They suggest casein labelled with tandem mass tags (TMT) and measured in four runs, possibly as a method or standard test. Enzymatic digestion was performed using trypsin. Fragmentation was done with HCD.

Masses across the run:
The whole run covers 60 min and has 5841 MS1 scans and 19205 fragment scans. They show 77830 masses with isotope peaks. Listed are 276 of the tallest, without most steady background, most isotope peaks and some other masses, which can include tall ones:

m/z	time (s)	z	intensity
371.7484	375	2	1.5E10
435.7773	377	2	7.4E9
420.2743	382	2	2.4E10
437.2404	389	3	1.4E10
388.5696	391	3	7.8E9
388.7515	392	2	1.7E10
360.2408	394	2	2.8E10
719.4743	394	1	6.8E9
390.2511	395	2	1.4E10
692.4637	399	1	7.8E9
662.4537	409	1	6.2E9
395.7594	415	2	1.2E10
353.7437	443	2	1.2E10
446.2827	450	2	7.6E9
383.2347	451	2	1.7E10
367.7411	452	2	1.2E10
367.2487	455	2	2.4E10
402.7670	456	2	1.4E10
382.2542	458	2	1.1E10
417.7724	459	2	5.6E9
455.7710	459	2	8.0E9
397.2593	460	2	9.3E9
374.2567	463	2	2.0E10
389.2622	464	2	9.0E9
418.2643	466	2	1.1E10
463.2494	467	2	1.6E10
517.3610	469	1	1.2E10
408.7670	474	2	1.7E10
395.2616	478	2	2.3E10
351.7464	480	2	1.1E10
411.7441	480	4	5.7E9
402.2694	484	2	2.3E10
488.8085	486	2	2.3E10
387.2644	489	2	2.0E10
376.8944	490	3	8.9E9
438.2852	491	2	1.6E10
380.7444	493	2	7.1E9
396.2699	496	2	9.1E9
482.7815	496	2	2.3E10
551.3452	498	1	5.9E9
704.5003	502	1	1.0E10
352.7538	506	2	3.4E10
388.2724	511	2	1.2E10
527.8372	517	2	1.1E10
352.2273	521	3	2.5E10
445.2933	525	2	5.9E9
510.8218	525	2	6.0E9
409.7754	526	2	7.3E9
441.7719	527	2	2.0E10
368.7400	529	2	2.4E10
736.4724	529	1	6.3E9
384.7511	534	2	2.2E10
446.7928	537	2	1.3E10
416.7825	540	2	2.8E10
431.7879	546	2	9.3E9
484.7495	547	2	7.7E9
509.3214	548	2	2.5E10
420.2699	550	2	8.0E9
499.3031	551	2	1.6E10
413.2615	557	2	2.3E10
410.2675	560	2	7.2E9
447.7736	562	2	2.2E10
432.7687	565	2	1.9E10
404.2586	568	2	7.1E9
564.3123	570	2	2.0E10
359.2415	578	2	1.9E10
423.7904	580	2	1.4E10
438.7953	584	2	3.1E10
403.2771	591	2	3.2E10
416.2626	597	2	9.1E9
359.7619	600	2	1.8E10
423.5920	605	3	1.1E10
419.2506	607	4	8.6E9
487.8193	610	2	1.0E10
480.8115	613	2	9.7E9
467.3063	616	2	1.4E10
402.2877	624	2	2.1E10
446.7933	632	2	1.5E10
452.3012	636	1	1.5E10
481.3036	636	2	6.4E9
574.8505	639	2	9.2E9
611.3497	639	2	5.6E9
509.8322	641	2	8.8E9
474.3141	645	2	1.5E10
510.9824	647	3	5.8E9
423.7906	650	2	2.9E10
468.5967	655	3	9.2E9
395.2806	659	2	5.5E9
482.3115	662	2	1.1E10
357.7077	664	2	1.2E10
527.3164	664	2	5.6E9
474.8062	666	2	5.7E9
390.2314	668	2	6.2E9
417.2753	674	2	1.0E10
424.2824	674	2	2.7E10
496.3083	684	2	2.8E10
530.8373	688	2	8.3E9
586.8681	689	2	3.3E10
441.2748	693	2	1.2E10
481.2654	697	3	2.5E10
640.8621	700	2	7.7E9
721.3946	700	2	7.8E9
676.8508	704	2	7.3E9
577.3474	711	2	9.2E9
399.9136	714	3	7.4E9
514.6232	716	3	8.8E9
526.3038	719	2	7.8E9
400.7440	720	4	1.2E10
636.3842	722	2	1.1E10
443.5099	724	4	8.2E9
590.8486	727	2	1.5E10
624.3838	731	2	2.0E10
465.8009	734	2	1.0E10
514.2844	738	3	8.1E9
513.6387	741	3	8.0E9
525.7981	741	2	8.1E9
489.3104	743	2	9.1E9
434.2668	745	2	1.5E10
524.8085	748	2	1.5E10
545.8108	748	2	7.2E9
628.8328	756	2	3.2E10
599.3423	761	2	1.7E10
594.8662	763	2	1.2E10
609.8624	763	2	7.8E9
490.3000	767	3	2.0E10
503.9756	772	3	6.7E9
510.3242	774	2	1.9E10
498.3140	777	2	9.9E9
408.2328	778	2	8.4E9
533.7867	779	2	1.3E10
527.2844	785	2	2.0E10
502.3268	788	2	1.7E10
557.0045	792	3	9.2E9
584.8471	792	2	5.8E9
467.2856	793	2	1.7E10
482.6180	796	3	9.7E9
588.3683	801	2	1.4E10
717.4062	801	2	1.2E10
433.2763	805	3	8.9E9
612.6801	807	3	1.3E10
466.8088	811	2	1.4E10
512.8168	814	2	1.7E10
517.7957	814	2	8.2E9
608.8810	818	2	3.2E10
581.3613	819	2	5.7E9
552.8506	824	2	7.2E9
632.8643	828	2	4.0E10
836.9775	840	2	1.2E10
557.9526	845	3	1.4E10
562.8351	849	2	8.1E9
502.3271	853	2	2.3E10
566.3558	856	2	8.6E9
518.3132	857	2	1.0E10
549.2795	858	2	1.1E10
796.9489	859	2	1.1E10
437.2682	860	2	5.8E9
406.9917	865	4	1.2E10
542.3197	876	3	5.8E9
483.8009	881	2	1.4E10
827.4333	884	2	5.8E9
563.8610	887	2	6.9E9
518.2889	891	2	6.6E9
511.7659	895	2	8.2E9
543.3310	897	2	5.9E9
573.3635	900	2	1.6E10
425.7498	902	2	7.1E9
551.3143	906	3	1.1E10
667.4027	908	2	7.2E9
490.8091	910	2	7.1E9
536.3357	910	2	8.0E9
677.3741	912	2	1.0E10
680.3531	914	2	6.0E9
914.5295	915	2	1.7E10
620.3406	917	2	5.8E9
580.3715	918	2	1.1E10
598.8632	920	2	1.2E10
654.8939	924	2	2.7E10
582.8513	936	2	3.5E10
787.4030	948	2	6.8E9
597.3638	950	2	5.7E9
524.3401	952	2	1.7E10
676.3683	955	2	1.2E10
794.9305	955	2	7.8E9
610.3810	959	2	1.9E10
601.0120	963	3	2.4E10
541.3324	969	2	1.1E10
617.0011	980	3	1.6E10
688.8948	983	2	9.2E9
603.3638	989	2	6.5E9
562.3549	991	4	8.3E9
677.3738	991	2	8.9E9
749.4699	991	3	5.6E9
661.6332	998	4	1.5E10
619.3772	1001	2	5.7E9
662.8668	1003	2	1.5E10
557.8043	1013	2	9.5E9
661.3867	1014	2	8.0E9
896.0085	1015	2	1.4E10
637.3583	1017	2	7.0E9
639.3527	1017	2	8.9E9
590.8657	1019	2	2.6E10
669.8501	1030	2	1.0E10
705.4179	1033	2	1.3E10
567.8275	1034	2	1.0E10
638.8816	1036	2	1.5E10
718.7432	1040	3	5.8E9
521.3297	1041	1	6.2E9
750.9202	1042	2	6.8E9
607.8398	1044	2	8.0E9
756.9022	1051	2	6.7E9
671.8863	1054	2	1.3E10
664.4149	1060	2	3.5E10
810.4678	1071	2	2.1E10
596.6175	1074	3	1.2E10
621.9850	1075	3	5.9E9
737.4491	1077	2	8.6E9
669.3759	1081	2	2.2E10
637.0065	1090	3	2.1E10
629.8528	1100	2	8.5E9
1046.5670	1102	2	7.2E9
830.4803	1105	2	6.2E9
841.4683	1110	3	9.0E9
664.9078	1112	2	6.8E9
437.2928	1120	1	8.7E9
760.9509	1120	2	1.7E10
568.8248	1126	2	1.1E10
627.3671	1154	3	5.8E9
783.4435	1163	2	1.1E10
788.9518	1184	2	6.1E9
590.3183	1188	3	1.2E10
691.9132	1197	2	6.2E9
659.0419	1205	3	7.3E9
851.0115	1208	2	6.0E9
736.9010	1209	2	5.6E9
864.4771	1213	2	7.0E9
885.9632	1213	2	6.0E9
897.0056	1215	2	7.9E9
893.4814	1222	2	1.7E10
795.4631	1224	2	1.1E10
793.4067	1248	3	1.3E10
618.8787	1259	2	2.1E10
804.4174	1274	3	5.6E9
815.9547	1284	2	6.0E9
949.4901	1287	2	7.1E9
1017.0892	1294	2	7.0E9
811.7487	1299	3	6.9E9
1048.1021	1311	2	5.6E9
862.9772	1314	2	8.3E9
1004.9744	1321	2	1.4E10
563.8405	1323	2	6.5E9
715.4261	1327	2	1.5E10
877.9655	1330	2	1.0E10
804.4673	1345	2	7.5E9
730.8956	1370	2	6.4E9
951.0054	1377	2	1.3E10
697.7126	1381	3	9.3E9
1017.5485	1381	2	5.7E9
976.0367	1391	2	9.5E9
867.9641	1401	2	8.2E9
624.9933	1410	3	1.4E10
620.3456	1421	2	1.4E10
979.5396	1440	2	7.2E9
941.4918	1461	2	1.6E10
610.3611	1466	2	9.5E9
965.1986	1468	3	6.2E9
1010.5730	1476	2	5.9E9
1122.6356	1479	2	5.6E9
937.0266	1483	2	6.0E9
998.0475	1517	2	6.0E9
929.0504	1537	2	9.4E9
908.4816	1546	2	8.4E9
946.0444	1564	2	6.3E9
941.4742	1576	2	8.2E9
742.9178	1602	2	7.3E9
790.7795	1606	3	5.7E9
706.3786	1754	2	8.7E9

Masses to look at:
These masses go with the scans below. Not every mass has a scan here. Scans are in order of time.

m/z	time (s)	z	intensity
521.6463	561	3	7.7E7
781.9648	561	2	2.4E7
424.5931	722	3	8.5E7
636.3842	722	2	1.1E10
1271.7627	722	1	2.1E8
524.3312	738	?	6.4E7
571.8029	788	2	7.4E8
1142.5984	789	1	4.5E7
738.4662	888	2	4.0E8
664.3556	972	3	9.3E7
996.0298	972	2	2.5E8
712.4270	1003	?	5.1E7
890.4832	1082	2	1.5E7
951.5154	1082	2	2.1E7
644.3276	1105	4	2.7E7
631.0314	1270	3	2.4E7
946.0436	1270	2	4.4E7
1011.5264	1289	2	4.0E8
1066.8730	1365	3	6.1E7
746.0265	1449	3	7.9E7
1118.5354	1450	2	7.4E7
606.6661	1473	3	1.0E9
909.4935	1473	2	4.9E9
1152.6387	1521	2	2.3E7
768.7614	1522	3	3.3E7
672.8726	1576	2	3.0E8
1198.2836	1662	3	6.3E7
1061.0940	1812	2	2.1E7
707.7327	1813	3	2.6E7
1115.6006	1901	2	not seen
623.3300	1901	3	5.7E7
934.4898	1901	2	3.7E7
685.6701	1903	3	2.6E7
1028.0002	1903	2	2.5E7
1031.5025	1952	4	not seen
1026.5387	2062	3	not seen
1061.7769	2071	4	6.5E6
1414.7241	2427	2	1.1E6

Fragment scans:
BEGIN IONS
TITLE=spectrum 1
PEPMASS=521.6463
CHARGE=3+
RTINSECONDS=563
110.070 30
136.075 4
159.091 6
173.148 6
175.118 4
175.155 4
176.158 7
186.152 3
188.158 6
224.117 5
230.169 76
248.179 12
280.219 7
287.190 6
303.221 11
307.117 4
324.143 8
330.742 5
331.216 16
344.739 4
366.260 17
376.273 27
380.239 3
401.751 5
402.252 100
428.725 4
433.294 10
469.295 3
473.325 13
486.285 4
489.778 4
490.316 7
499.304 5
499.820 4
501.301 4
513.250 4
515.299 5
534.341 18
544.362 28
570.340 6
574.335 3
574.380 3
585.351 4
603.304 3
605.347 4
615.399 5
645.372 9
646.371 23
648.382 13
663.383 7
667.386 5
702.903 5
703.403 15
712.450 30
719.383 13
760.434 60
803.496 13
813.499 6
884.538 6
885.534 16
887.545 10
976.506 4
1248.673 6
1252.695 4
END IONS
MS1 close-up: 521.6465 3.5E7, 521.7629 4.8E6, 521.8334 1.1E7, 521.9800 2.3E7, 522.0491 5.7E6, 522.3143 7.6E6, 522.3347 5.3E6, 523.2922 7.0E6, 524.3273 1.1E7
Interpreted peaks: {"402.252": "b3++", "230.169": "intact tag", "760.434": "y5", "376.273": "y1", "534.341": "y3", "803.496": "b3", "433.294": "y2", "645.372": "y4-H2O", "663.383": "y4", "515.299": "b5++", "976.506": "y7", "344.739": "b2++"}
Matches:
#1 (tmt)-K(tmt)TDPETGK(tmt) [0.99]

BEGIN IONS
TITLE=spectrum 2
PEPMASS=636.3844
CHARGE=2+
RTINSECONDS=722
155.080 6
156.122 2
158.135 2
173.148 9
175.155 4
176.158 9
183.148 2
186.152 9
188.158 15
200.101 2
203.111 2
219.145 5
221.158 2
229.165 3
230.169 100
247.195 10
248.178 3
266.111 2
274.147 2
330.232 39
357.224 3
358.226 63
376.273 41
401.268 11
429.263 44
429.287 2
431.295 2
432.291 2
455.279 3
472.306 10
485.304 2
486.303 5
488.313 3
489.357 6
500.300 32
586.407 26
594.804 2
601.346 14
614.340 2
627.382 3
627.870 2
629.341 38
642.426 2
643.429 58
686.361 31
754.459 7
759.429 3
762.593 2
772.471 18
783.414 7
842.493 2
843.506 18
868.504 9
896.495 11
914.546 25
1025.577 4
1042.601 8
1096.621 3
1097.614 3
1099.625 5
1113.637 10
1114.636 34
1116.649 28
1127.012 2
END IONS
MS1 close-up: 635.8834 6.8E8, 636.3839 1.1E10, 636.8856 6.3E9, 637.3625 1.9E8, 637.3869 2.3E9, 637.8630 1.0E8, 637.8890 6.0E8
Interpreted peaks: {"230.169": "intact tag", "358.226": "b1", "643.429": "y4", "429.263": "b2", "376.273": "y1", "330.232": "a1", "629.341": "b4", "500.300": "b3", "686.361": "b5", "586.407": "y3", "914.546": "y7", "843.506": "y6", "772.471": "y5", "601.346": "a4", "401.268": "a2", "896.495": "b7", "472.306": "a3", "868.504": "a7", "783.414": "b6", "754.459": "y5-H2O", "489.357": "y2", "155.080": "int GP", "627.382": "parent-H2O++", "627.870": "parent-NH3++"}
Matches:
#1 (tmt)-QAAEGPLK(tmt) [0.99]

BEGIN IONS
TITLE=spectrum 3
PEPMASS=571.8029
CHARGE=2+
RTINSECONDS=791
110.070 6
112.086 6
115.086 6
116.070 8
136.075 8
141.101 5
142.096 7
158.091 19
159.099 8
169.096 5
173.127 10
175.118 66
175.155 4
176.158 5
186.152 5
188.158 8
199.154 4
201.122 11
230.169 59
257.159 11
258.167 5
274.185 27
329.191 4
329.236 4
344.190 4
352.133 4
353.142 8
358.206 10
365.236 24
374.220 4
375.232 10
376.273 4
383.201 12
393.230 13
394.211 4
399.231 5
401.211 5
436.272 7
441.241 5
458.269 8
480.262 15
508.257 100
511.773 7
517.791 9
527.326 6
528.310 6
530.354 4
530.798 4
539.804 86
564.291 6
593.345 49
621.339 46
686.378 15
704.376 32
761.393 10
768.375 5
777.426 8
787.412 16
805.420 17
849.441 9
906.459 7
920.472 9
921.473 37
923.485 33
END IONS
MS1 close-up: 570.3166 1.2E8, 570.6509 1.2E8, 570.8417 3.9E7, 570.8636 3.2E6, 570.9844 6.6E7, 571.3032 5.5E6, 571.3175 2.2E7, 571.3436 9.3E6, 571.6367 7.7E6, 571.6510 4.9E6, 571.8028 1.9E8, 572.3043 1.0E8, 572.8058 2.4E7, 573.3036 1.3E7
Interpreted peaks: {"508.257": "b2", "539.804": "parent-CH4SO++", "175.118": "y1", "230.169": "intact tag", "593.345": "a3", "621.339": "b3", "704.376": "b4-CH4SO", "274.185": "y2", "365.236": "a1", "158.091": "y1-NH3", "805.420": "b5-CH4SO", "686.378": "y6-CH4SO", "480.262": "a2", "393.230": "b1", "201.122": "int TV", "257.159": "y2-NH3", "375.232": "y3", "358.206": "y3-NH3", "173.127": "int TV-CO", "136.075": "immonium Y", "458.269": "y4-CH4SO", "112.086": "immonium R-NH3", "768.375": "b4"}
Matches:
#1 (tmt)-YDIM(ox)TVR [0.99]

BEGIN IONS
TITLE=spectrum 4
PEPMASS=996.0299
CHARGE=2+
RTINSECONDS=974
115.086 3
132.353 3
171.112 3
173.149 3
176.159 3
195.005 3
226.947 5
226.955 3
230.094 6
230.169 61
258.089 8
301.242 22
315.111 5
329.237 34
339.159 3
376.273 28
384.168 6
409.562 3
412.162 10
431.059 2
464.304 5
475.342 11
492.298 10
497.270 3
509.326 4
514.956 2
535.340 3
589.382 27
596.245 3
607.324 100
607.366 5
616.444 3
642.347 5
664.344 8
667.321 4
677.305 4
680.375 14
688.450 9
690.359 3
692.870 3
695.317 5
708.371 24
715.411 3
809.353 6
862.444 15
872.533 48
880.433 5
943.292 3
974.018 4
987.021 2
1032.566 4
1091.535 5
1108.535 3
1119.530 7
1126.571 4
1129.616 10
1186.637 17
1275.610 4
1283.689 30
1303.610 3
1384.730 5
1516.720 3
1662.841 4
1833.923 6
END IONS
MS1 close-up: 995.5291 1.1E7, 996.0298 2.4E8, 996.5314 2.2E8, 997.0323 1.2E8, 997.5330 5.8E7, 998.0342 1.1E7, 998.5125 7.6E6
Interpreted peaks: {"607.324": "b3", "230.169": "intact tag", "872.533": "y6", "329.237": "b1", "1283.689": "y10", "376.273": "y1", "589.382": "y3", "708.371": "b4", "301.242": "a1", "1186.637": "y9", "862.444": "b6", "680.375": "a4", "475.342": "y2", "412.162": "int PGPC(cam)", "492.298": "b2", "1129.616": "y8", "688.450": "y4", "258.089": "int PC(cam)", "1119.530": "b8", "230.094": "int PC(cam)-CO", "642.347": "y10++", "315.111": "int GPC(cam)", "1384.730": "y11", "1091.535": "a8", "464.304": "a2", "1032.566": "y7", "1275.610": "a10", "596.245": "int PGPC(cam)PS", "1516.720": "b12", "1303.610": "b10", "497.270": "int PSVNV", "692.870": "y11++", "690.359": "b4-H2O", "987.021": "parent-H2O++"}
Matches:
#1 (tmt)-VYDTPGPC(cam)PSVNVK(tmt) [0.99]

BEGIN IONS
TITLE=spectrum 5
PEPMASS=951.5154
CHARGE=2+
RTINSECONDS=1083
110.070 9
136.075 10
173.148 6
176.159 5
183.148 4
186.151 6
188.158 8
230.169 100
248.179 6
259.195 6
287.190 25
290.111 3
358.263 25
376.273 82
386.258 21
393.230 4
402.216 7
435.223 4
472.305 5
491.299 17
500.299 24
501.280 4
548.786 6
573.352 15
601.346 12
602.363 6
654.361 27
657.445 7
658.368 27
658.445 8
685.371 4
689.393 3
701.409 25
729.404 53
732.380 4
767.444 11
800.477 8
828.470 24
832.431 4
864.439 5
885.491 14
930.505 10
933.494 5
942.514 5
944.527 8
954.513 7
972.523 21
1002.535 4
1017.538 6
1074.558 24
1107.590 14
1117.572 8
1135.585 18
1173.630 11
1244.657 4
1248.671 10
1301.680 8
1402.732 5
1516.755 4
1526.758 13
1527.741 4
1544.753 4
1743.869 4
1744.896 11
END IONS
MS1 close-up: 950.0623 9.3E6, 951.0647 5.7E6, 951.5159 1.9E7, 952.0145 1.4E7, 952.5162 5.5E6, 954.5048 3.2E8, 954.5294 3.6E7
Interpreted peaks: {"230.169": "intact tag", "376.273": "y1", "729.404": "b6", "654.361": "y3", "658.368": "b5", "701.409": "a6", "358.263": "a2", "287.190": "b1", "828.470": "b7", "500.299": "b3", "1074.558": "y7", "972.523": "b9", "386.258": "b2", "1135.585": "b10", "491.299": "y2", "573.352": "a4", "1107.590": "a10", "885.491": "b8", "1526.758": "b13", "601.346": "b4", "767.444": "y4", "1173.630": "y8", "1248.671": "b11", "930.505": "y5", "136.075": "immonium Y", "1117.572": "b10-H2O", "800.477": "a7", "944.527": "a9", "1301.680": "y10", "954.513": "b9-H2O", "259.195": "a1", "1017.538": "y6", "472.305": "a3", "942.514": "parent-H2O++", "1402.732": "y11", "1244.657": "y9"}
Matches:
#1 (tmt)-GVNTGAVGSYIYDK(tmt) [0.99]

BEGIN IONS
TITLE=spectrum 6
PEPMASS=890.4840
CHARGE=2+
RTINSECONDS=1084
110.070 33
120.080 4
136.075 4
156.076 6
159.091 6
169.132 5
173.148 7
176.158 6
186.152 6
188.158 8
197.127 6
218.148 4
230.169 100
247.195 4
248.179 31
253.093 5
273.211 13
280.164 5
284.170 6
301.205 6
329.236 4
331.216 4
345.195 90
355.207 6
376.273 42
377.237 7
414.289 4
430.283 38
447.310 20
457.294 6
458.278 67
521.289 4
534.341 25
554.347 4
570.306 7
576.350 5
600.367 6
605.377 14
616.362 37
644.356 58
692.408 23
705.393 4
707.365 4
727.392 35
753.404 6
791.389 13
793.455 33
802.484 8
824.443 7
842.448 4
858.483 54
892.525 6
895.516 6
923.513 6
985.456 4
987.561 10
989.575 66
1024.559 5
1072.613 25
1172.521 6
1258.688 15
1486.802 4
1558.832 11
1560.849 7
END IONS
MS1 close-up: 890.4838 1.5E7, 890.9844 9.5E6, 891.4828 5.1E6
Interpreted peaks: {"230.169": "intact tag", "345.195": "b1", "458.278": "b2", "989.575": "y8", "644.356": "b3", "858.483": "parent-CH4SO++", "376.273": "y1", "430.283": "a2", "616.362": "a3", "727.392": "b4-CH4SO", "793.455": "y6", "1072.613": "y9-CH4SO", "534.341": "y3", "692.408": "y5", "447.310": "y2", "1258.688": "y10-CH4SO", "605.377": "y4", "791.389": "b4", "824.443": "b5-CH4SO", "197.127": "int PV", "159.091": "immonium W", "892.525": "y7", "923.513": "b6-CH4SO", "169.132": "int PV-CO", "1024.559": "b7-CH4SO"}
Matches:
#1 (tmt)-DIWM(ox)PVTSASAK(tmt) [0.99]

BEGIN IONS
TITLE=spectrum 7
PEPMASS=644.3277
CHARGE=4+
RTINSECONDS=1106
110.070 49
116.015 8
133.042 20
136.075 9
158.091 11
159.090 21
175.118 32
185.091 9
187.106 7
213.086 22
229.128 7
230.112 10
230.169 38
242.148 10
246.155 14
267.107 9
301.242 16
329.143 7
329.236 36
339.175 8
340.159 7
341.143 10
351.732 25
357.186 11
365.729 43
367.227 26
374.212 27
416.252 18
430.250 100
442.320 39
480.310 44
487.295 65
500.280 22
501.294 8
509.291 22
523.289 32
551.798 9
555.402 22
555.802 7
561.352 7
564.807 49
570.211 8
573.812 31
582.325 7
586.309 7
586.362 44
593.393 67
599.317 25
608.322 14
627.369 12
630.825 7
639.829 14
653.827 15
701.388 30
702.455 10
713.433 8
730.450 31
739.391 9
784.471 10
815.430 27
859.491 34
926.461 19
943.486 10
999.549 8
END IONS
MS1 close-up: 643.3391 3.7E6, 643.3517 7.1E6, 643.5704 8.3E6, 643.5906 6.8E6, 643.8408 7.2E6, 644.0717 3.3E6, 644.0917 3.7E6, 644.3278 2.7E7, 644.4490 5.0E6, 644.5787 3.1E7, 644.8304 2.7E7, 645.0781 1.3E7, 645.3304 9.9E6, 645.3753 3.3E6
Interpreted peaks: {"430.250": "b5++", "593.393": "b3", "487.295": "y4", "110.070": "immonium H", "564.807": "b7-H2O++", "586.362": "y5", "480.310": "b2", "365.729": "b4++", "230.169": "intact tag", "859.491": "b5", "175.118": "y1", "523.289": "b6++", "730.450": "b4", "573.812": "b7++", "701.388": "y6", "815.430": "y7", "374.212": "y3", "367.227": "b1", "213.086": "int PD", "159.090": "immonium W", "133.042": "immonium C(cam)", "926.461": "y8-NH3", "653.827": "b8++", "246.155": "y2", "639.829": "parent-H2O++++", "158.091": "y1-NH3", "357.186": "y3-NH3", "341.143": "int PDQ", "702.455": "a4", "242.148": "int IQ", "943.486": "y8", "185.091": "int PD-CO", "267.107": "int HE", "570.211": "int PDQND", "329.143": "int NDV", "229.128": "y2-NH3"}
Matches:
#1 (tmt)-HLLHEWTC(cam)LPDQNDVIQAR [0.99]

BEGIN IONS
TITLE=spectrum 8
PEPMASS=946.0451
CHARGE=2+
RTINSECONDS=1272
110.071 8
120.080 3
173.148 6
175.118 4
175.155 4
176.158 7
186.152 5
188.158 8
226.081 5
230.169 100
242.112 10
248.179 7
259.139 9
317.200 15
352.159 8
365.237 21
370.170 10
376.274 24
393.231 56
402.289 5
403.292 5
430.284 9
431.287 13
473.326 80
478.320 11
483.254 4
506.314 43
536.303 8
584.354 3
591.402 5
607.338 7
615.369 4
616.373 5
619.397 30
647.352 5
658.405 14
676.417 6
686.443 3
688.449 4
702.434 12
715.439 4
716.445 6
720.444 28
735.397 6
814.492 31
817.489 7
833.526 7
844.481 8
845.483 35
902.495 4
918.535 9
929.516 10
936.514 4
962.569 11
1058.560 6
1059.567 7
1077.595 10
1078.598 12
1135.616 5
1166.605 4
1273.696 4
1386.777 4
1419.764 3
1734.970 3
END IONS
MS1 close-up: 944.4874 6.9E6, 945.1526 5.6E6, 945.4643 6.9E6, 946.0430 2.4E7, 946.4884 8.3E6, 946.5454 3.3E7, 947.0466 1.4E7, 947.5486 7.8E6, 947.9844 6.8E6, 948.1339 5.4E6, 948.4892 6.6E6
Interpreted peaks: {"230.169": "intact tag", "473.326": "y2", "393.231": "b1", "506.314": "b2", "619.397": "b3", "720.444": "b4", "376.274": "y1", "365.237": "a1", "702.434": "b4-H2O", "962.569": "b6", "478.320": "a2", "929.516": "y7", "833.526": "b5", "1059.567": "y8 iso1", "1058.560": "y8", "591.402": "a3", "584.354": "y3-H2O"}
Matches:
#1 (tmt)-YILTIENGVGEPK(tmt) [0.99]

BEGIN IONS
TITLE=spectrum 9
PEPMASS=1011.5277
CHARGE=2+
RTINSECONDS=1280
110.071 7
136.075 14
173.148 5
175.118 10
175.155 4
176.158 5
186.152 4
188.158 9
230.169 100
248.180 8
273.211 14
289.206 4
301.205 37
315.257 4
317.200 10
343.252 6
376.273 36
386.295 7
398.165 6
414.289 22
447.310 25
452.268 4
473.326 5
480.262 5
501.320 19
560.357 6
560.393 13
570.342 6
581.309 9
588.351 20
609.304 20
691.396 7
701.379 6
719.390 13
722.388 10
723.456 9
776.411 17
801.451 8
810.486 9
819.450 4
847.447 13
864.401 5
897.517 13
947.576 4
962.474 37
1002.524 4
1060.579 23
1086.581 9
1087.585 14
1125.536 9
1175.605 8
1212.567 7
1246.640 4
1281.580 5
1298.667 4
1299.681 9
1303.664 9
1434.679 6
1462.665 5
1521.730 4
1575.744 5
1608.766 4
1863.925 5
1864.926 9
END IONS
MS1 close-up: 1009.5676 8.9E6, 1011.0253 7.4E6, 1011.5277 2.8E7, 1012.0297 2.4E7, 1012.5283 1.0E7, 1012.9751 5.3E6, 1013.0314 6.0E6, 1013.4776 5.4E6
Interpreted peaks: {"230.169": "intact tag", "962.474": "b8", "301.205": "b1", "376.273": "y1", "447.310": "y2", "1060.579": "y7", "414.289": "b2", "588.351": "b4", "501.320": "b3", "776.411": "b6", "136.075": "immonium Y", "273.211": "a1", "847.447": "b7", "719.390": "b5", "560.393": "y3", "897.517": "y6", "723.456": "y4", "1125.536": "b9", "810.486": "y5", "1303.664": "y10", "1175.605": "y8", "386.295": "a2", "1212.567": "b10", "691.396": "a5", "560.357": "a4", "570.342": "b4-H2O", "701.379": "b5-H2O", "1462.665": "b12", "1575.744": "b13", "1281.580": "b11-H2O", "473.326": "a3", "1521.730": "y12", "1002.524": "parent-H2O++", "1608.766": "y13", "819.450": "a7", "1246.640": "y9"}
Matches:
#1 (tmt)-ALSSMGAN(deam)YSSYLAK(tmt) [0.99]

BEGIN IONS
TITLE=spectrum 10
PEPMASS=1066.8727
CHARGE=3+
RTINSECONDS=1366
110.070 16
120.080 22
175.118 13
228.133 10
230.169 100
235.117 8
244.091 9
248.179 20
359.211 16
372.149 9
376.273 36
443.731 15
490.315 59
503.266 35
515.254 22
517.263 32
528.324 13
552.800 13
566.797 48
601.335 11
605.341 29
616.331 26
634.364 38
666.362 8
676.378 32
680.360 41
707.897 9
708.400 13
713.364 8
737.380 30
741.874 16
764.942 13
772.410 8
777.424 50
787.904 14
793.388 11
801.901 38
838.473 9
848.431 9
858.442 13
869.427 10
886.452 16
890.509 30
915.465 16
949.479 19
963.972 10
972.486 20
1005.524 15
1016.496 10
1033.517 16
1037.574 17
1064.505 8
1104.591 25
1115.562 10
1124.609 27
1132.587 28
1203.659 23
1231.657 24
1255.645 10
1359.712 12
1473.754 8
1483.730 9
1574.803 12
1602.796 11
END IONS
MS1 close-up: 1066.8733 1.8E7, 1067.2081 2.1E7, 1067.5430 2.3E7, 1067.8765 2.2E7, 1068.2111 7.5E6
Interpreted peaks: {"230.169": "intact tag", "490.315": "y2", "777.424": "y5", "566.797": "b7++", "680.360": "b9++", "801.901": "b11++", "376.273": "y1", "517.263": "b6++", "676.378": "y4", "890.509": "y6", "737.380": "b10++", "605.341": "y3", "1132.587": "b7", "1124.609": "y8", "616.331": "b8++", "1104.591": "a7", "1231.657": "b8", "1203.659": "a8", "120.080": "immonium F", "972.486": "b14++", "1037.574": "y7", "1033.517": "b6", "886.452": "b5", "915.465": "b13++", "1005.524": "a6", "443.731": "b5++", "858.442": "b12++", "1359.712": "b9", "1574.803": "a11", "1602.796": "b11", "793.388": "b11-NH3++", "963.972": "b14-NH3++", "1016.496": "b6-NH3", "228.133": "int VQ", "1115.562": "b7-NH3", "869.427": "b5-NH3", "1255.645": "y9", "244.091": "int NE", "372.149": "int EQN", "1483.730": "y11", "772.410": "b4", "1473.754": "b10"}
Matches:
#1 (tmt)-REEQNFVVQNEINNMSFLTADNK(tmt) [0.99]

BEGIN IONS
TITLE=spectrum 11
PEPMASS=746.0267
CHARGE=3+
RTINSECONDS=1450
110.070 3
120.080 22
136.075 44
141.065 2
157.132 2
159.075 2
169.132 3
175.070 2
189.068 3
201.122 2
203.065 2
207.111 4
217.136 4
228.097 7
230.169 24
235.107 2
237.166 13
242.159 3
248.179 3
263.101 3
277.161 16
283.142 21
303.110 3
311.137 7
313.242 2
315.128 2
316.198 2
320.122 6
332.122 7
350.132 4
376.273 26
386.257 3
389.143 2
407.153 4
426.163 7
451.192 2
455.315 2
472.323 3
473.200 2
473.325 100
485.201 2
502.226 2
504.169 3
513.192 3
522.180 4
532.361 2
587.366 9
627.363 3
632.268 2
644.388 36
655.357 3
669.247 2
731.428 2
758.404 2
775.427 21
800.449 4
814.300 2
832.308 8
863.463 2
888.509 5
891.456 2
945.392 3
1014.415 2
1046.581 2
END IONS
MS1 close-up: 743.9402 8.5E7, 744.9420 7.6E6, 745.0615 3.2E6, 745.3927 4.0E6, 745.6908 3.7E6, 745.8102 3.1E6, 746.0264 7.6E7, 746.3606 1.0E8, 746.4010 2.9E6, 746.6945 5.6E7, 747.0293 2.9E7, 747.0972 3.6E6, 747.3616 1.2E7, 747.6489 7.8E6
Interpreted peaks: {"473.325": "y2", "136.075": "immonium Y", "644.388": "y4", "376.273": "y1", "230.169": "intact tag", "120.080": "immonium F", "283.142": "a2", "775.427": "y5", "237.166": "y2++", "587.366": "y3", "832.308": "b7", "311.137": "b2", "426.163": "b3", "332.122": "int FDS-H2O", "320.122": "int FGD", "888.509": "y6", "350.132": "int FDS", "207.111": "int SF-CO", "407.153": "int DSFG", "303.110": "int MGN", "945.392": "b8", "513.192": "b4", "189.068": "int MG", "627.363": "y4-NH3", "263.101": "int FD", "814.300": "b7-H2O", "1014.415": "b9-H2O", "235.107": "int SF", "159.075": "int SA", "485.201": "a4", "175.070": "int SS", "758.404": "y5-NH3", "141.065": "int SA-H2O", "455.315": "y2-H2O", "203.065": "int DS", "1046.581": "y8", "201.122": "int LS"}
Matches:
#1 YFDSFGDLSSASAIMGNPK(tmt) [0.99]

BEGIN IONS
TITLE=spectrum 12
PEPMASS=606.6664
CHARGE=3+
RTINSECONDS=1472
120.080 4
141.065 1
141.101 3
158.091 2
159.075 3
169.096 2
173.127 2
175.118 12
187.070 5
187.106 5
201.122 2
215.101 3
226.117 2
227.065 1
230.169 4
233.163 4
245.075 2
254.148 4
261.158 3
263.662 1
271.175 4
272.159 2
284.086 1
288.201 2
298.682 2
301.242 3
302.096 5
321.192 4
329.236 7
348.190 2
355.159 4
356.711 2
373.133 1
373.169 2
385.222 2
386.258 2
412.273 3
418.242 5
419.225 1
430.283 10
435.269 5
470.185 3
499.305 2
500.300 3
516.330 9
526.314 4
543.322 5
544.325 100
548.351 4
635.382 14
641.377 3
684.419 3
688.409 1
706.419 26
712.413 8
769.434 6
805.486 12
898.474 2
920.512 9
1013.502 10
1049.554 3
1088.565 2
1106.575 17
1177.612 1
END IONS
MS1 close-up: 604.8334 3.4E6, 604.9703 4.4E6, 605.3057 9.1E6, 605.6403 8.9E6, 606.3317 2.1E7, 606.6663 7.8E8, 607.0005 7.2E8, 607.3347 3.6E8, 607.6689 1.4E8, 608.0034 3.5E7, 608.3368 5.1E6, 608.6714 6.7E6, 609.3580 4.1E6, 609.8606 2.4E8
Interpreted peaks: {"544.325": "b3", "706.419": "y6", "1106.575": "y10", "635.382": "y5", "175.118": "y1", "805.486": "y7", "1013.502": "b8", "430.283": "b2", "516.330": "a3", "920.512": "y8", "712.413": "b5", "329.236": "b1", "769.434": "b6", "435.269": "y3", "302.096": "int GED", "418.242": "y3-NH3", "187.106": "int DV-CO", "187.070": "int GE", "120.080": "immonium F", "526.314": "b3-H2O", "230.169": "intact tag", "233.163": "int IF-CO", "254.148": "int ASI-H2O", "271.175": "y2-NH3", "355.159": "int PAGE", "548.351": "y4", "470.185": "int PAGED", "261.158": "int IF", "301.242": "a1", "684.419": "a5", "141.101": "int PA-CO", "159.075": "int AS", "641.377": "b4", "215.101": "int DV", "412.273": "b2-H2O", "1049.554": "y9", "158.091": "y1-NH3", "288.201": "y2", "245.075": "int ED", "226.117": "int PAG", "348.190": "int SIF", "898.474": "b7", "201.122": "int SI", "173.127": "int SI-CO", "1088.565": "y10-H2O", "169.096": "int PA", "373.169": "int DVAS", "272.159": "int ASI", "141.065": "int AS-H2O", "1177.612": "y11", "227.065": "int ED-H2O", "284.086": "int GED-H2O", "419.225": "int ASIF", "373.133": "int AGED", "688.409": "y6-H2O"}
Matches:
#1 (tmt)-VTNPAGEDVASIFLR [0.99]

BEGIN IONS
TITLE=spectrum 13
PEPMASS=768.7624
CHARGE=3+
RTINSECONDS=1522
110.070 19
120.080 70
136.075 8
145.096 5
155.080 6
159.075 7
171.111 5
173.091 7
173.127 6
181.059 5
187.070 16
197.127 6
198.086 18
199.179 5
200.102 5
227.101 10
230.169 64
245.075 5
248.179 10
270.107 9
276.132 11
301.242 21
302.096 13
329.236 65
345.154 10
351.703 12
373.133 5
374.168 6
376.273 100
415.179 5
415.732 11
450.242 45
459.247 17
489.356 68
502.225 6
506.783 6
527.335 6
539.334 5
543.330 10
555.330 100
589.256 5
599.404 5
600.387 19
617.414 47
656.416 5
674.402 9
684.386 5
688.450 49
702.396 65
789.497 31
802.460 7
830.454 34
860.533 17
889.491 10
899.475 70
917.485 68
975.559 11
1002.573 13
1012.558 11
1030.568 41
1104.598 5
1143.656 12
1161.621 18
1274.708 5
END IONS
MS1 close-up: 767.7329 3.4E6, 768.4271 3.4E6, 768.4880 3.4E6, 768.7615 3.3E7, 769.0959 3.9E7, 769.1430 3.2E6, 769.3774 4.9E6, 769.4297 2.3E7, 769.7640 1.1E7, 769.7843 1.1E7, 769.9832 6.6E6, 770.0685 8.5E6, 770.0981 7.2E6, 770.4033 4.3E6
Interpreted peaks: {"376.273": "y1", "555.330": "b3", "899.475": "b6-H2O", "120.080": "immonium F", "489.356": "y2", "917.485": "b6", "329.236": "b1", "702.396": "b4", "230.169": "intact tag", "688.450": "y4", "617.414": "y3", "1030.568": "b7", "830.454": "b5", "789.497": "y5", "301.242": "a1", "600.387": "y3-NH3", "1161.621": "y9", "860.533": "y6", "187.070": "int GE", "302.096": "int GED", "1002.573": "a7", "1143.656": "b8", "975.559": "y7", "276.132": "int FQ", "1012.558": "b7-H2O", "889.491": "a6", "227.101": "int PE", "674.402": "a4", "802.460": "a5", "159.075": "int GE-CO", "173.091": "int AT", "374.168": "int PEF", "502.225": "int PEFQ", "527.335": "a3", "155.080": "int AT-H2O", "415.179": "int IGED", "599.404": "y3-H2O", "684.386": "b4-H2O", "589.256": "int PEFQS", "171.111": "int IG", "200.102": "int AQ", "145.096": "int AT-CO", "1274.708": "y10", "1104.598": "y8", "245.075": "int ED", "373.133": "int GEDA"}
Matches:
#1 (tmt)-VPEFQSLIGEDATAQLK(tmt) [0.99]

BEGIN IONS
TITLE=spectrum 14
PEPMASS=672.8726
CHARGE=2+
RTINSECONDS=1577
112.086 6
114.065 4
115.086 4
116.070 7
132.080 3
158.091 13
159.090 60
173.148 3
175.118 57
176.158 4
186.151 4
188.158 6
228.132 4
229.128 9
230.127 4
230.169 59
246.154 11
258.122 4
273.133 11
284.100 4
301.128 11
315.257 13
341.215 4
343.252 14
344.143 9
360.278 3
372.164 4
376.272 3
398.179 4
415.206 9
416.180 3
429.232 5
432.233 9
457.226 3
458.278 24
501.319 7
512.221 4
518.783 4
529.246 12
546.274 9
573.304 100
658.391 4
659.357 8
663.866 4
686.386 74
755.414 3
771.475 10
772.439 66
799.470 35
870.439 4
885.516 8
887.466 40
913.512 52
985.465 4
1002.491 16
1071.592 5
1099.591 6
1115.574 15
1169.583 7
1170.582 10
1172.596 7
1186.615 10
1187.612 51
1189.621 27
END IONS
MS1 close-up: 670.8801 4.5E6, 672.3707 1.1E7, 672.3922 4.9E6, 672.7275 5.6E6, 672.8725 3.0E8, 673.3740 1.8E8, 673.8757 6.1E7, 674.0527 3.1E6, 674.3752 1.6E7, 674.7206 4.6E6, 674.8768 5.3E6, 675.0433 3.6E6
Interpreted peaks: {"573.304": "b3", "686.386": "b4", "772.439": "y6", "159.090": "immonium W", "230.169": "intact tag", "175.118": "y1", "913.512": "b6", "887.466": "y7", "799.470": "b5", "458.278": "b2", "1002.491": "y8", "343.252": "b1", "158.091": "y1-NH3", "315.257": "a1", "529.246": "y4-NH3", "273.133": "int NW-CO", "301.128": "int NW", "246.154": "y2", "771.475": "a5", "432.233": "y3", "229.128": "y2-NH3", "344.143": "int DDL", "415.206": "y3-NH3", "546.274": "y4", "885.516": "a6", "659.357": "y5", "112.086": "immonium R-NH3", "1099.591": "b7", "1071.592": "a7", "985.465": "y8-NH3", "228.132": "int IN", "341.215": "int LIN", "870.439": "y7-NH3", "258.122": "int WA", "663.866": "parent-H2O++", "372.164": "int NWA", "658.391": "a4", "230.127": "int WA-CO", "755.414": "y6-NH3", "457.226": "int DDLI"}
Matches:
#1 (tmt)-LDDLINWAR [0.99]

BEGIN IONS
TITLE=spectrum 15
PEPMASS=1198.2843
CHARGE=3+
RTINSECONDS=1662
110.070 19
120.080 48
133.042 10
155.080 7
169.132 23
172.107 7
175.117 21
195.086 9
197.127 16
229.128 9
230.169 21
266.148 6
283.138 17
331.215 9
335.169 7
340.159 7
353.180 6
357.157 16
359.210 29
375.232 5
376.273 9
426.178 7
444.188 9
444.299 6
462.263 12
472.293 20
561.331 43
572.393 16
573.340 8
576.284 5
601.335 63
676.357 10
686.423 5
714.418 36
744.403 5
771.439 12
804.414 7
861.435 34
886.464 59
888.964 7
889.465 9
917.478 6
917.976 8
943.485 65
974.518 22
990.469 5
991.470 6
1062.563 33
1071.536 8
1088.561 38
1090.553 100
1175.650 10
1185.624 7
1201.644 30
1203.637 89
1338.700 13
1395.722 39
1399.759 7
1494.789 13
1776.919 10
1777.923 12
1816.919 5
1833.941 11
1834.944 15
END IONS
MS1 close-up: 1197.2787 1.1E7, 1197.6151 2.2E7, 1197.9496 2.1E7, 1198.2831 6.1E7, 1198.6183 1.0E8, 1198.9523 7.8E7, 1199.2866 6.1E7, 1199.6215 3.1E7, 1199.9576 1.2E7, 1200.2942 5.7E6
Interpreted peaks: {"1090.553": "b8", "1203.637": "b9", "943.485": "b7", "601.335": "b3", "886.464": "b6", "120.080": "immonium F", "561.331": "y5", "1395.722": "y13", "1088.561": "y10", "714.418": "b4", "861.435": "y8", "1062.563": "a8", "1201.644": "y11", "359.210": "b1", "169.132": "int PV-CO", "974.518": "y9", "230.169": "intact tag", "175.117": "y1", "472.293": "b2", "110.070": "immonium H", "283.138": "int PGQ", "197.127": "int PV", "357.157": "int PVC(cam)", "1834.944": "y18 iso1", "1494.789": "y14", "1338.700": "y12", "771.439": "b5", "1777.923": "y17 iso1", "462.263": "y4", "1833.941": "y18", "676.357": "y6", "1776.919": "y17", "133.042": "immonium C(cam)", "195.086": "int GH", "889.465": "y17++ iso1", "331.215": "a1", "444.188": "int PVC(cam)S", "1071.536": "y10-NH3", "917.976": "y18++ iso1", "573.340": "a3", "340.159": "int GPGQ", "888.964": "y17++", "1185.624": "b9-H2O", "1399.759": "b11", "155.080": "int GP", "804.414": "y7", "444.299": "a2", "917.478": "y18++", "686.423": "a4", "576.284": "int PGQVGH", "1816.919": "b15", "375.232": "y3"}
Matches:
#1 (tmt)-EIEIGDGFLPVC(cam)SLGPGQVGHLNLGQDVSSLR [0.99]

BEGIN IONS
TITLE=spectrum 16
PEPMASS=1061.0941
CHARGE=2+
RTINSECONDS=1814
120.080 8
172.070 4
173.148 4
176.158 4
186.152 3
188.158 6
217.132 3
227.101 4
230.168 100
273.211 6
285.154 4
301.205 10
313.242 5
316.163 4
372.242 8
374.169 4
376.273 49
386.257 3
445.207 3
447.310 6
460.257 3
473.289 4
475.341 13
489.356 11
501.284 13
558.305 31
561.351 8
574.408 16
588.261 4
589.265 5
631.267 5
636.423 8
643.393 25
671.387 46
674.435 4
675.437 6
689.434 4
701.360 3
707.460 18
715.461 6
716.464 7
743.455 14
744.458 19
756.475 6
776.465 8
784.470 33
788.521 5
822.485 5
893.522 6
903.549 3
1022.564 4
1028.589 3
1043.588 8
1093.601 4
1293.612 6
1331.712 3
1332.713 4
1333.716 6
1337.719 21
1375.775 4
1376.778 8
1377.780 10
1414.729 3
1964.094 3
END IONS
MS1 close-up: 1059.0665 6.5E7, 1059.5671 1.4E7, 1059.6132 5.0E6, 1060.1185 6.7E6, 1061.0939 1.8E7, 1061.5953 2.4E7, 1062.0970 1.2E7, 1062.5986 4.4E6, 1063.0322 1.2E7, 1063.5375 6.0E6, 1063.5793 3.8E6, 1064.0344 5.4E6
Interpreted peaks: {"230.168": "intact tag", "376.273": "y1", "671.387": "b5", "784.470": "b6", "558.305": "b4", "643.393": "a5", "1337.719": "y10", "707.460": "y4", "501.284": "b3", "489.356": "y2", "301.205": "b1", "636.423": "y3", "120.080": "immonium F", "372.242": "b2", "893.522": "y6", "756.475": "a6", "273.211": "a1", "822.485": "y5", "631.267": "int PFAEAD", "1093.601": "y8", "1022.564": "y7", "316.163": "int PFA", "473.289": "a3", "445.207": "int PFAE", "1414.729": "b12", "1028.589": "b8"}
Matches:
#1 (tmt)-AAEGLLPFAEADAFLK(tmt) [0.99]

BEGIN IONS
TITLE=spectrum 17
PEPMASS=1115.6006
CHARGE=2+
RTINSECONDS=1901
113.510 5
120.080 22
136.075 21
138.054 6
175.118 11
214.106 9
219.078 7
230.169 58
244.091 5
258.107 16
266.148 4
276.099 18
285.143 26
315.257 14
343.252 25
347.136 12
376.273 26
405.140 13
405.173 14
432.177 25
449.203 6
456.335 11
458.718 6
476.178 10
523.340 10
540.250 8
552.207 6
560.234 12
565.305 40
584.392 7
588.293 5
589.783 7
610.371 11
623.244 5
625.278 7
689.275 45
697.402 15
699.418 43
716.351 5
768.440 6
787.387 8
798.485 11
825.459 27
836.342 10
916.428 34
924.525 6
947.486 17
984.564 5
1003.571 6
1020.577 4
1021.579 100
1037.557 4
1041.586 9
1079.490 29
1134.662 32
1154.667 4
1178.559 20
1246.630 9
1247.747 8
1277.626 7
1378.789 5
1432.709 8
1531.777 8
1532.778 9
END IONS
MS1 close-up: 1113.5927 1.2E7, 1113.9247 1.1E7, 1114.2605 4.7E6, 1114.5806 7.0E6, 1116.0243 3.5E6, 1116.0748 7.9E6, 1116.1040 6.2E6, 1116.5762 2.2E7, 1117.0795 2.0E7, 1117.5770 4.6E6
Interpreted peaks: {"230.169": "intact tag", "699.418": "b4", "565.305": "y5", "343.252": "b1", "120.080": "immonium F", "947.486": "y9", "258.107": "int DAA", "405.173": "int DAAF", "315.257": "a1", "456.335": "b2", "798.485": "b5", "175.118": "y1", "1532.778": "y14 iso1", "1246.630": "y12", "1041.586": "b7", "1432.709": "y13", "1531.777": "y14", "584.392": "b3", "984.564": "b6", "1154.667": "b8"}
Matches:
#1 (tmt)-LIQDVWGIEGPIDAAFTR [0.99]

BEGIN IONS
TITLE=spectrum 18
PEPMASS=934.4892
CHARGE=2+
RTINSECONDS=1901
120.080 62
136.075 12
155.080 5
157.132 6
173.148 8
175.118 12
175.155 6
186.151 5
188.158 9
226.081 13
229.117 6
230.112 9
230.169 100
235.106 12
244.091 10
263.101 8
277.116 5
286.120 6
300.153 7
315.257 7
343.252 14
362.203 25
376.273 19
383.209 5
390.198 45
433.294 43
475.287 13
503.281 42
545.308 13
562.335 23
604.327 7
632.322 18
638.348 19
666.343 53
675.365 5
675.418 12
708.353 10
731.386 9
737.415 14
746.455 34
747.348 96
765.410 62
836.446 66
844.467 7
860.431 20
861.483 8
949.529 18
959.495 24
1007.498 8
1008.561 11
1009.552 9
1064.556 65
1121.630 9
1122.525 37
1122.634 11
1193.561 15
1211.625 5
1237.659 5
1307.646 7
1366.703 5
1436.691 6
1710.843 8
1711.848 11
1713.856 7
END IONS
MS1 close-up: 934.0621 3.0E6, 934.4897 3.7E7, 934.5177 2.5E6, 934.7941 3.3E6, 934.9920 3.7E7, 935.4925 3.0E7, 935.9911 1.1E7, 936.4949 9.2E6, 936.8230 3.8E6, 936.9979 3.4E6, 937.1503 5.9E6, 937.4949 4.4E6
Interpreted peaks: {"230.169": "intact tag", "747.348": "b4", "120.080": "immonium F", "390.198": "b1", "433.294": "y2", "503.281": "b2", "1122.525": "b7", "746.455": "y5", "362.203": "a1", "562.335": "y3", "860.431": "b5", "376.273": "y1", "632.322": "b3", "1193.561": "b8", "475.287": "a2", "545.308": "y3-NH3", "235.106": "int FD-CO", "675.418": "y4", "1122.634": "y8 iso1", "1121.630": "y8", "731.386": "y11-NH3++", "861.483": "y6", "263.101": "int FD", "1007.498": "b6", "604.327": "a3", "300.153": "int DAL", "229.117": "int DI"}
Matches:
#1 (tmt)-C(cam)LEDIFDALEGK(tmt) [0.99]

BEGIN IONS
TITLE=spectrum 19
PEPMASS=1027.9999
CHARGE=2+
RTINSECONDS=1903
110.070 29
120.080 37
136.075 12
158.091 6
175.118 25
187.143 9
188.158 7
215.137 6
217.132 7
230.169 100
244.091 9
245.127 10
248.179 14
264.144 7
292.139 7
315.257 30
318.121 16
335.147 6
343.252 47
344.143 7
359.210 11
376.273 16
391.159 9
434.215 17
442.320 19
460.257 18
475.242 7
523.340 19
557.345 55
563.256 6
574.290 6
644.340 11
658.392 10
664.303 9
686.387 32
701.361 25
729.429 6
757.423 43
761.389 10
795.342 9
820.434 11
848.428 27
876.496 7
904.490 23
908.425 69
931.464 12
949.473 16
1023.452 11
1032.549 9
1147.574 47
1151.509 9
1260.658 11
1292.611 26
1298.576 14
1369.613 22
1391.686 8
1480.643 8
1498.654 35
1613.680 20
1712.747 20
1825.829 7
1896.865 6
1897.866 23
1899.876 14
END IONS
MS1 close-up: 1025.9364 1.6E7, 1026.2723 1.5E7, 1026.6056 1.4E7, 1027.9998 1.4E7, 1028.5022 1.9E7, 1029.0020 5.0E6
Interpreted peaks: {"230.169": "intact tag", "908.425": "y7", "557.345": "b3", "343.252": "b1", "1147.574": "b8", "757.423": "b5", "120.080": "immonium F", "1498.654": "y12", "686.387": "b4", "315.257": "a1", "175.118": "y1", "904.490": "b6", "1369.613": "y11", "1712.747": "y14", "1613.680": "y13", "442.320": "b2", "434.215": "y3", "318.121": "y2-NH3", "1298.576": "y10", "1260.658": "b9", "1023.452": "y8", "658.392": "a4", "244.091": "int QD", "1151.509": "y9", "1032.549": "b7", "391.159": "int FQD", "664.303": "y5", "795.342": "y6", "1480.643": "y12-H2O", "1391.686": "b10", "876.496": "a6", "344.143": "int VDE", "335.147": "y2", "729.429": "a5", "563.256": "y4", "158.091": "y1-NH3"}
Matches:
#1 (tmt)-LVDEAFQDLMTEVC(cam)R [0.99]

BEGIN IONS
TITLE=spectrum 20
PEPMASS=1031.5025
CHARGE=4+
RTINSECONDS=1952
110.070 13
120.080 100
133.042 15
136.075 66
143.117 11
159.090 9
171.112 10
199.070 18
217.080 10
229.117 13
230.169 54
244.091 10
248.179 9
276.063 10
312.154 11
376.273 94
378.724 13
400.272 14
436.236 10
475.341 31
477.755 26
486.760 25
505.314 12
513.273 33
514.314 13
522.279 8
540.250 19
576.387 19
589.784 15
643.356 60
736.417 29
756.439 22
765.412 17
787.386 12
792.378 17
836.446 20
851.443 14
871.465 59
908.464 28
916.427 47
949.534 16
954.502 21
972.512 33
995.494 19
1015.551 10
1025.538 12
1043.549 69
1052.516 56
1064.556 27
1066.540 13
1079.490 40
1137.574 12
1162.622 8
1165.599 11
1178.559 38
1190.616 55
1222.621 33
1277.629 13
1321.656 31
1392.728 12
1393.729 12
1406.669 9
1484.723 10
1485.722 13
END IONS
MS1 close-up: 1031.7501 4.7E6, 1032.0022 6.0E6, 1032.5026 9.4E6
Interpreted peaks: {"120.080": "immonium F", "376.273": "y1", "1043.549": "b8", "136.075": "immonium Y", "643.356": "b4", "871.465": "b6", "1052.516": "y8", "1190.616": "b9", "230.169": "intact tag", "1222.621": "y10", "972.512": "b7", "1321.656": "b10", "475.341": "y2", "736.417": "y4", "908.464": "y6", "756.439": "b5", "954.502": "b7-H2O", "995.494": "y7", "576.387": "y3", "199.070": "int DT-H2O", "133.042": "immonium C(cam)", "851.443": "y5", "400.272": "b2", "229.117": "int LD", "514.314": "b3", "1485.722": "b11 iso1", "1393.729": "y12 iso1", "1025.538": "b8-H2O", "1392.728": "y12", "143.117": "int LG-CO", "1165.599": "y9", "1484.723": "b11", "276.063": "int C(cam)D", "244.091": "int NE", "217.080": "int DT", "1015.551": "a8", "171.112": "int LG", "1162.622": "a9"}
Matches:
#1 (tmt)-GLNELDTAFMYC(cam)DGQSESILGSLGLGLGSGDC(cam)TVK(tmt) [0.99]

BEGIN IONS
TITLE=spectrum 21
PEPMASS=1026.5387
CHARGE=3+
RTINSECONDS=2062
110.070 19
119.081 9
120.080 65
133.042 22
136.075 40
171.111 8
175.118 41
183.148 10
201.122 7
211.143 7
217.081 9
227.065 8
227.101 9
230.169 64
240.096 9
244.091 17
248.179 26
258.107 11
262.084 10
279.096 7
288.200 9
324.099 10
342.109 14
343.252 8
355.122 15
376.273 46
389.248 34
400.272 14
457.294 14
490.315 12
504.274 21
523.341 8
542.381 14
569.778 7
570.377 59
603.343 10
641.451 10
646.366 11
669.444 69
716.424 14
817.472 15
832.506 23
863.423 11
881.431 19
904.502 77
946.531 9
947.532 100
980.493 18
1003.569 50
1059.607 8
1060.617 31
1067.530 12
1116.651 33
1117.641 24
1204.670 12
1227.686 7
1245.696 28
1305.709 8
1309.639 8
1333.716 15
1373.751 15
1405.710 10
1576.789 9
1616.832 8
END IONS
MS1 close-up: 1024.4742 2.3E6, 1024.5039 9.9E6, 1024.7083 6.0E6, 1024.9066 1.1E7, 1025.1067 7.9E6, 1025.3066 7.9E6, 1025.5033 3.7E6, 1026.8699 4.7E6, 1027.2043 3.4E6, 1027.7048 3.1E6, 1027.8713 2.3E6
Interpreted peaks: {"947.532": "b7", "904.502": "y8", "669.444": "b5", "230.169": "intact tag", "570.377": "b4", "1003.569": "y9", "175.118": "y1", "136.075": "immonium Y", "389.248": "y3", "1116.651": "y10", "1060.617": "b8", "1245.696": "y11", "1117.641": "b9", "832.506": "b6", "504.274": "y4", "244.091": "int QD", "1333.716": "b11", "1373.751": "y12", "817.472": "y7", "457.294": "b3", "400.272": "b2", "716.424": "y6", "542.381": "a4", "1204.670": "b10", "258.107": "int EQ", "641.451": "a5", "603.343": "y5", "288.200": "y2", "240.096": "int EQ-H2O", "1576.789": "b13", "217.081": "int SE", "1305.709": "a11", "171.111": "int LG", "1616.832": "y14", "1227.686": "y11-H2O", "279.096": "int YD"}
Matches:
#1 (tmt)-GLGLVYDLGSEQDQQELVSTLVDTLR [0.99]

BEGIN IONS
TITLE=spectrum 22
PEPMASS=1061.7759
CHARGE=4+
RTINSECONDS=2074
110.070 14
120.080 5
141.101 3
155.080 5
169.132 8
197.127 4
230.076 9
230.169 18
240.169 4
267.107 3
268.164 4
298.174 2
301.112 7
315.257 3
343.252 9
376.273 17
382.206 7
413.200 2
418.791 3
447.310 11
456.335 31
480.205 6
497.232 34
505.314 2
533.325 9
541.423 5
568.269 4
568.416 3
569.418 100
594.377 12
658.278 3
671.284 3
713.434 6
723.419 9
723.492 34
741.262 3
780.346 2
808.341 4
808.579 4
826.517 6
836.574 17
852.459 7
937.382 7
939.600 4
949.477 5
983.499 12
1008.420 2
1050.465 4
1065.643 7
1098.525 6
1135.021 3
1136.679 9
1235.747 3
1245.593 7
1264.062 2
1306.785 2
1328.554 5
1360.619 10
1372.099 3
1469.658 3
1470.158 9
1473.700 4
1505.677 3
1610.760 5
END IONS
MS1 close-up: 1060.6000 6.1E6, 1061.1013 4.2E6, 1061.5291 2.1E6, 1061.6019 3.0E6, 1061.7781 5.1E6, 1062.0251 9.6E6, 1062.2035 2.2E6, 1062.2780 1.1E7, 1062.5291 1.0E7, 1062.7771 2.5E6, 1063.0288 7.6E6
Interpreted peaks: {"569.418": "b3", "497.232": "int PGIND", "723.492": "b5", "456.335": "b2", "230.169": "intact tag", "836.574": "b6", "376.273": "y1", "110.070": "immonium H", "594.377": "y3", "983.499": "y6", "447.310": "y2", "1360.619": "y9", "1136.679": "b9", "343.252": "b1", "723.419": "y4", "230.076": "int ND", "1470.158": "y22++ iso1", "169.132": "int PV-CO", "382.206": "int PGIN", "1245.593": "y8", "301.112": "int NDA", "1065.643": "b8", "852.459": "y5", "1098.525": "y7", "541.423": "a3", "1610.760": "y11", "155.080": "int PG", "120.080": "immonium F", "568.269": "int PGINDA", "1473.700": "y10", "808.579": "a6", "268.164": "int IPG", "197.127": "int PV", "671.284": "int PVTDEE", "315.257": "a1", "1235.747": "b10", "1469.658": "y22++", "267.107": "int EH", "1306.785": "b11", "298.174": "int PVT", "413.200": "int PVTD"}
Matches:
#1 (tmt)-ILIPGINDAVAPVTDEEHELYDHIDFDMEEFAK(tmt) [0.99]

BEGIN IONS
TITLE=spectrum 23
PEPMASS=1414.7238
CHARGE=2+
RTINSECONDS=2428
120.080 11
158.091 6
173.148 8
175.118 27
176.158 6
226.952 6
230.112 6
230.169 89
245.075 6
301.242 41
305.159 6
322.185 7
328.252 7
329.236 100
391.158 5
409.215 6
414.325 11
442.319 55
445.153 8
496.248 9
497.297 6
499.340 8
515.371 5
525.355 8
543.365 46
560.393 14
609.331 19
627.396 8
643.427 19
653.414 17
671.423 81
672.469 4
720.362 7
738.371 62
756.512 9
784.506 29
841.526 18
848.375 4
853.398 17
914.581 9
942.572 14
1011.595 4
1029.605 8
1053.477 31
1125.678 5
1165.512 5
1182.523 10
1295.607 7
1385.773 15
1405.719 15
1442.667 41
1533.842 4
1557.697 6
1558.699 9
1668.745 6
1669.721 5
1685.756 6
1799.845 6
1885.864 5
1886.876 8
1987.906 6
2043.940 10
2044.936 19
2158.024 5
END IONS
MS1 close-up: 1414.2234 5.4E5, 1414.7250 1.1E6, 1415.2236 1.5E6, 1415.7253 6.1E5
Interpreted peaks: {"329.236": "b1", "230.169": "intact tag", "671.423": "b4", "738.371": "y6", "442.319": "b2", "543.365": "b3", "301.242": "a1", "1442.667": "y12", "1053.477": "y9", "784.506": "b5", "175.118": "y1", "643.427": "a4", "2044.936": "y18 iso1", "609.331": "y5", "841.526": "b6", "653.414": "b4-H2O", "853.398": "y7", "1385.773": "b11", "1405.719": "parent-NH3++", "942.572": "b7", "414.325": "a2", "120.080": "immonium F", "1182.523": "y10", "2043.940": "y18", "756.512": "a5", "914.581": "a7", "1558.699": "y13 iso1", "496.248": "y4", "1029.605": "b8", "525.355": "b3-H2O", "445.153": "int EAED", "1886.876": "y16 iso1", "322.185": "y2", "720.362": "y6-H2O", "1295.607": "y11", "1685.756": "y14", "245.075": "int ED", "230.112": "int TQ", "1557.697": "y13", "305.159": "y2-NH3", "158.091": "y1-NH3", "409.215": "y3", "1885.864": "y16", "515.371": "a3", "391.158": "int QDF", "1011.595": "b8-H2O"}
Matches:
#1 (tmt)-VLTQIGTSIQDFIEAEDELSSFR picked at isotope +1 [0.99]

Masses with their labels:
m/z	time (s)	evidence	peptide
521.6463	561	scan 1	(tmt)-K(tmt)TDPETGK(tmt)
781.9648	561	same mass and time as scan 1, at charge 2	(tmt)-K(tmt)TDPETGK(tmt)
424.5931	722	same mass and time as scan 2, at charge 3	(tmt)-QAAEGPLK(tmt)
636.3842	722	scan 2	(tmt)-QAAEGPLK(tmt)
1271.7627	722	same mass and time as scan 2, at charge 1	(tmt)-QAAEGPLK(tmt)
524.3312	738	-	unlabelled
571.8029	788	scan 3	(tmt)-YDIM(ox)TVR
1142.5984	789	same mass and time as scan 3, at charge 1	(tmt)-YDIM(ox)TVR
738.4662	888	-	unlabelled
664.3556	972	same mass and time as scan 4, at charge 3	(tmt)-VYDTPGPC(cam)PSVNVK(tmt)
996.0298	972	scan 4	(tmt)-VYDTPGPC(cam)PSVNVK(tmt)
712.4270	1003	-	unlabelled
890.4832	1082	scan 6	(tmt)-DIWM(ox)PVTSASAK(tmt)
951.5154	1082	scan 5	(tmt)-GVNTGAVGSYIYDK(tmt)
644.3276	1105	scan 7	(tmt)-HLLHEWTC(cam)LPDQNDVIQAR
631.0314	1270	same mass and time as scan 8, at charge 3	(tmt)-YILTIENGVGEPK(tmt)
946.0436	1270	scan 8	(tmt)-YILTIENGVGEPK(tmt)
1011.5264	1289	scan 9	(tmt)-ALSSMGAN(deam)YSSYLAK(tmt)
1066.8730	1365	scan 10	(tmt)-REEQNFVVQNEINNMSFLTADNK(tmt)
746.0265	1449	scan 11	YFDSFGDLSSASAIMGNPK(tmt)
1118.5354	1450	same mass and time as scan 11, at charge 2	YFDSFGDLSSASAIMGNPK(tmt)
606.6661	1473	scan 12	(tmt)-VTNPAGEDVASIFLR
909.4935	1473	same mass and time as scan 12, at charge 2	(tmt)-VTNPAGEDVASIFLR
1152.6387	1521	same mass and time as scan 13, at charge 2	(tmt)-VPEFQSLIGEDATAQLK(tmt)
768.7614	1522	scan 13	(tmt)-VPEFQSLIGEDATAQLK(tmt)
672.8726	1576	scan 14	(tmt)-LDDLINWAR
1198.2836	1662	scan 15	(tmt)-EIEIGDGFLPVC(cam)SLGPGQVGHLNLGQDVSSLR
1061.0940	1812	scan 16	(tmt)-AAEGLLPFAEADAFLK(tmt)
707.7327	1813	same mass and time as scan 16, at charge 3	(tmt)-AAEGLLPFAEADAFLK(tmt)
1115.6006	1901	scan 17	(tmt)-LIQDVWGIEGPIDAAFTR
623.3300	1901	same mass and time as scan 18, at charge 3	(tmt)-C(cam)LEDIFDALEGK(tmt)
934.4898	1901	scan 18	(tmt)-C(cam)LEDIFDALEGK(tmt)
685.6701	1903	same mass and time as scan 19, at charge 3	(tmt)-LVDEAFQDLMTEVC(cam)R
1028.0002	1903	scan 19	(tmt)-LVDEAFQDLMTEVC(cam)R
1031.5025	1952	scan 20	(tmt)-GLNELDTAFMYC(cam)DGQSESILGSLGLGLGSGDC(cam)TVK(tmt)
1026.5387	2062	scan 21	(tmt)-GLGLVYDLGSEQDQQELVSTLVDTLR
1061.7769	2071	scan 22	(tmt)-ILIPGINDAVAPVTDEEHELYDHIDFDMEEFAK(tmt)
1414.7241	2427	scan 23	(tmt)-VLTQIGTSIQDFIEAEDELSSFR picked at isotope +1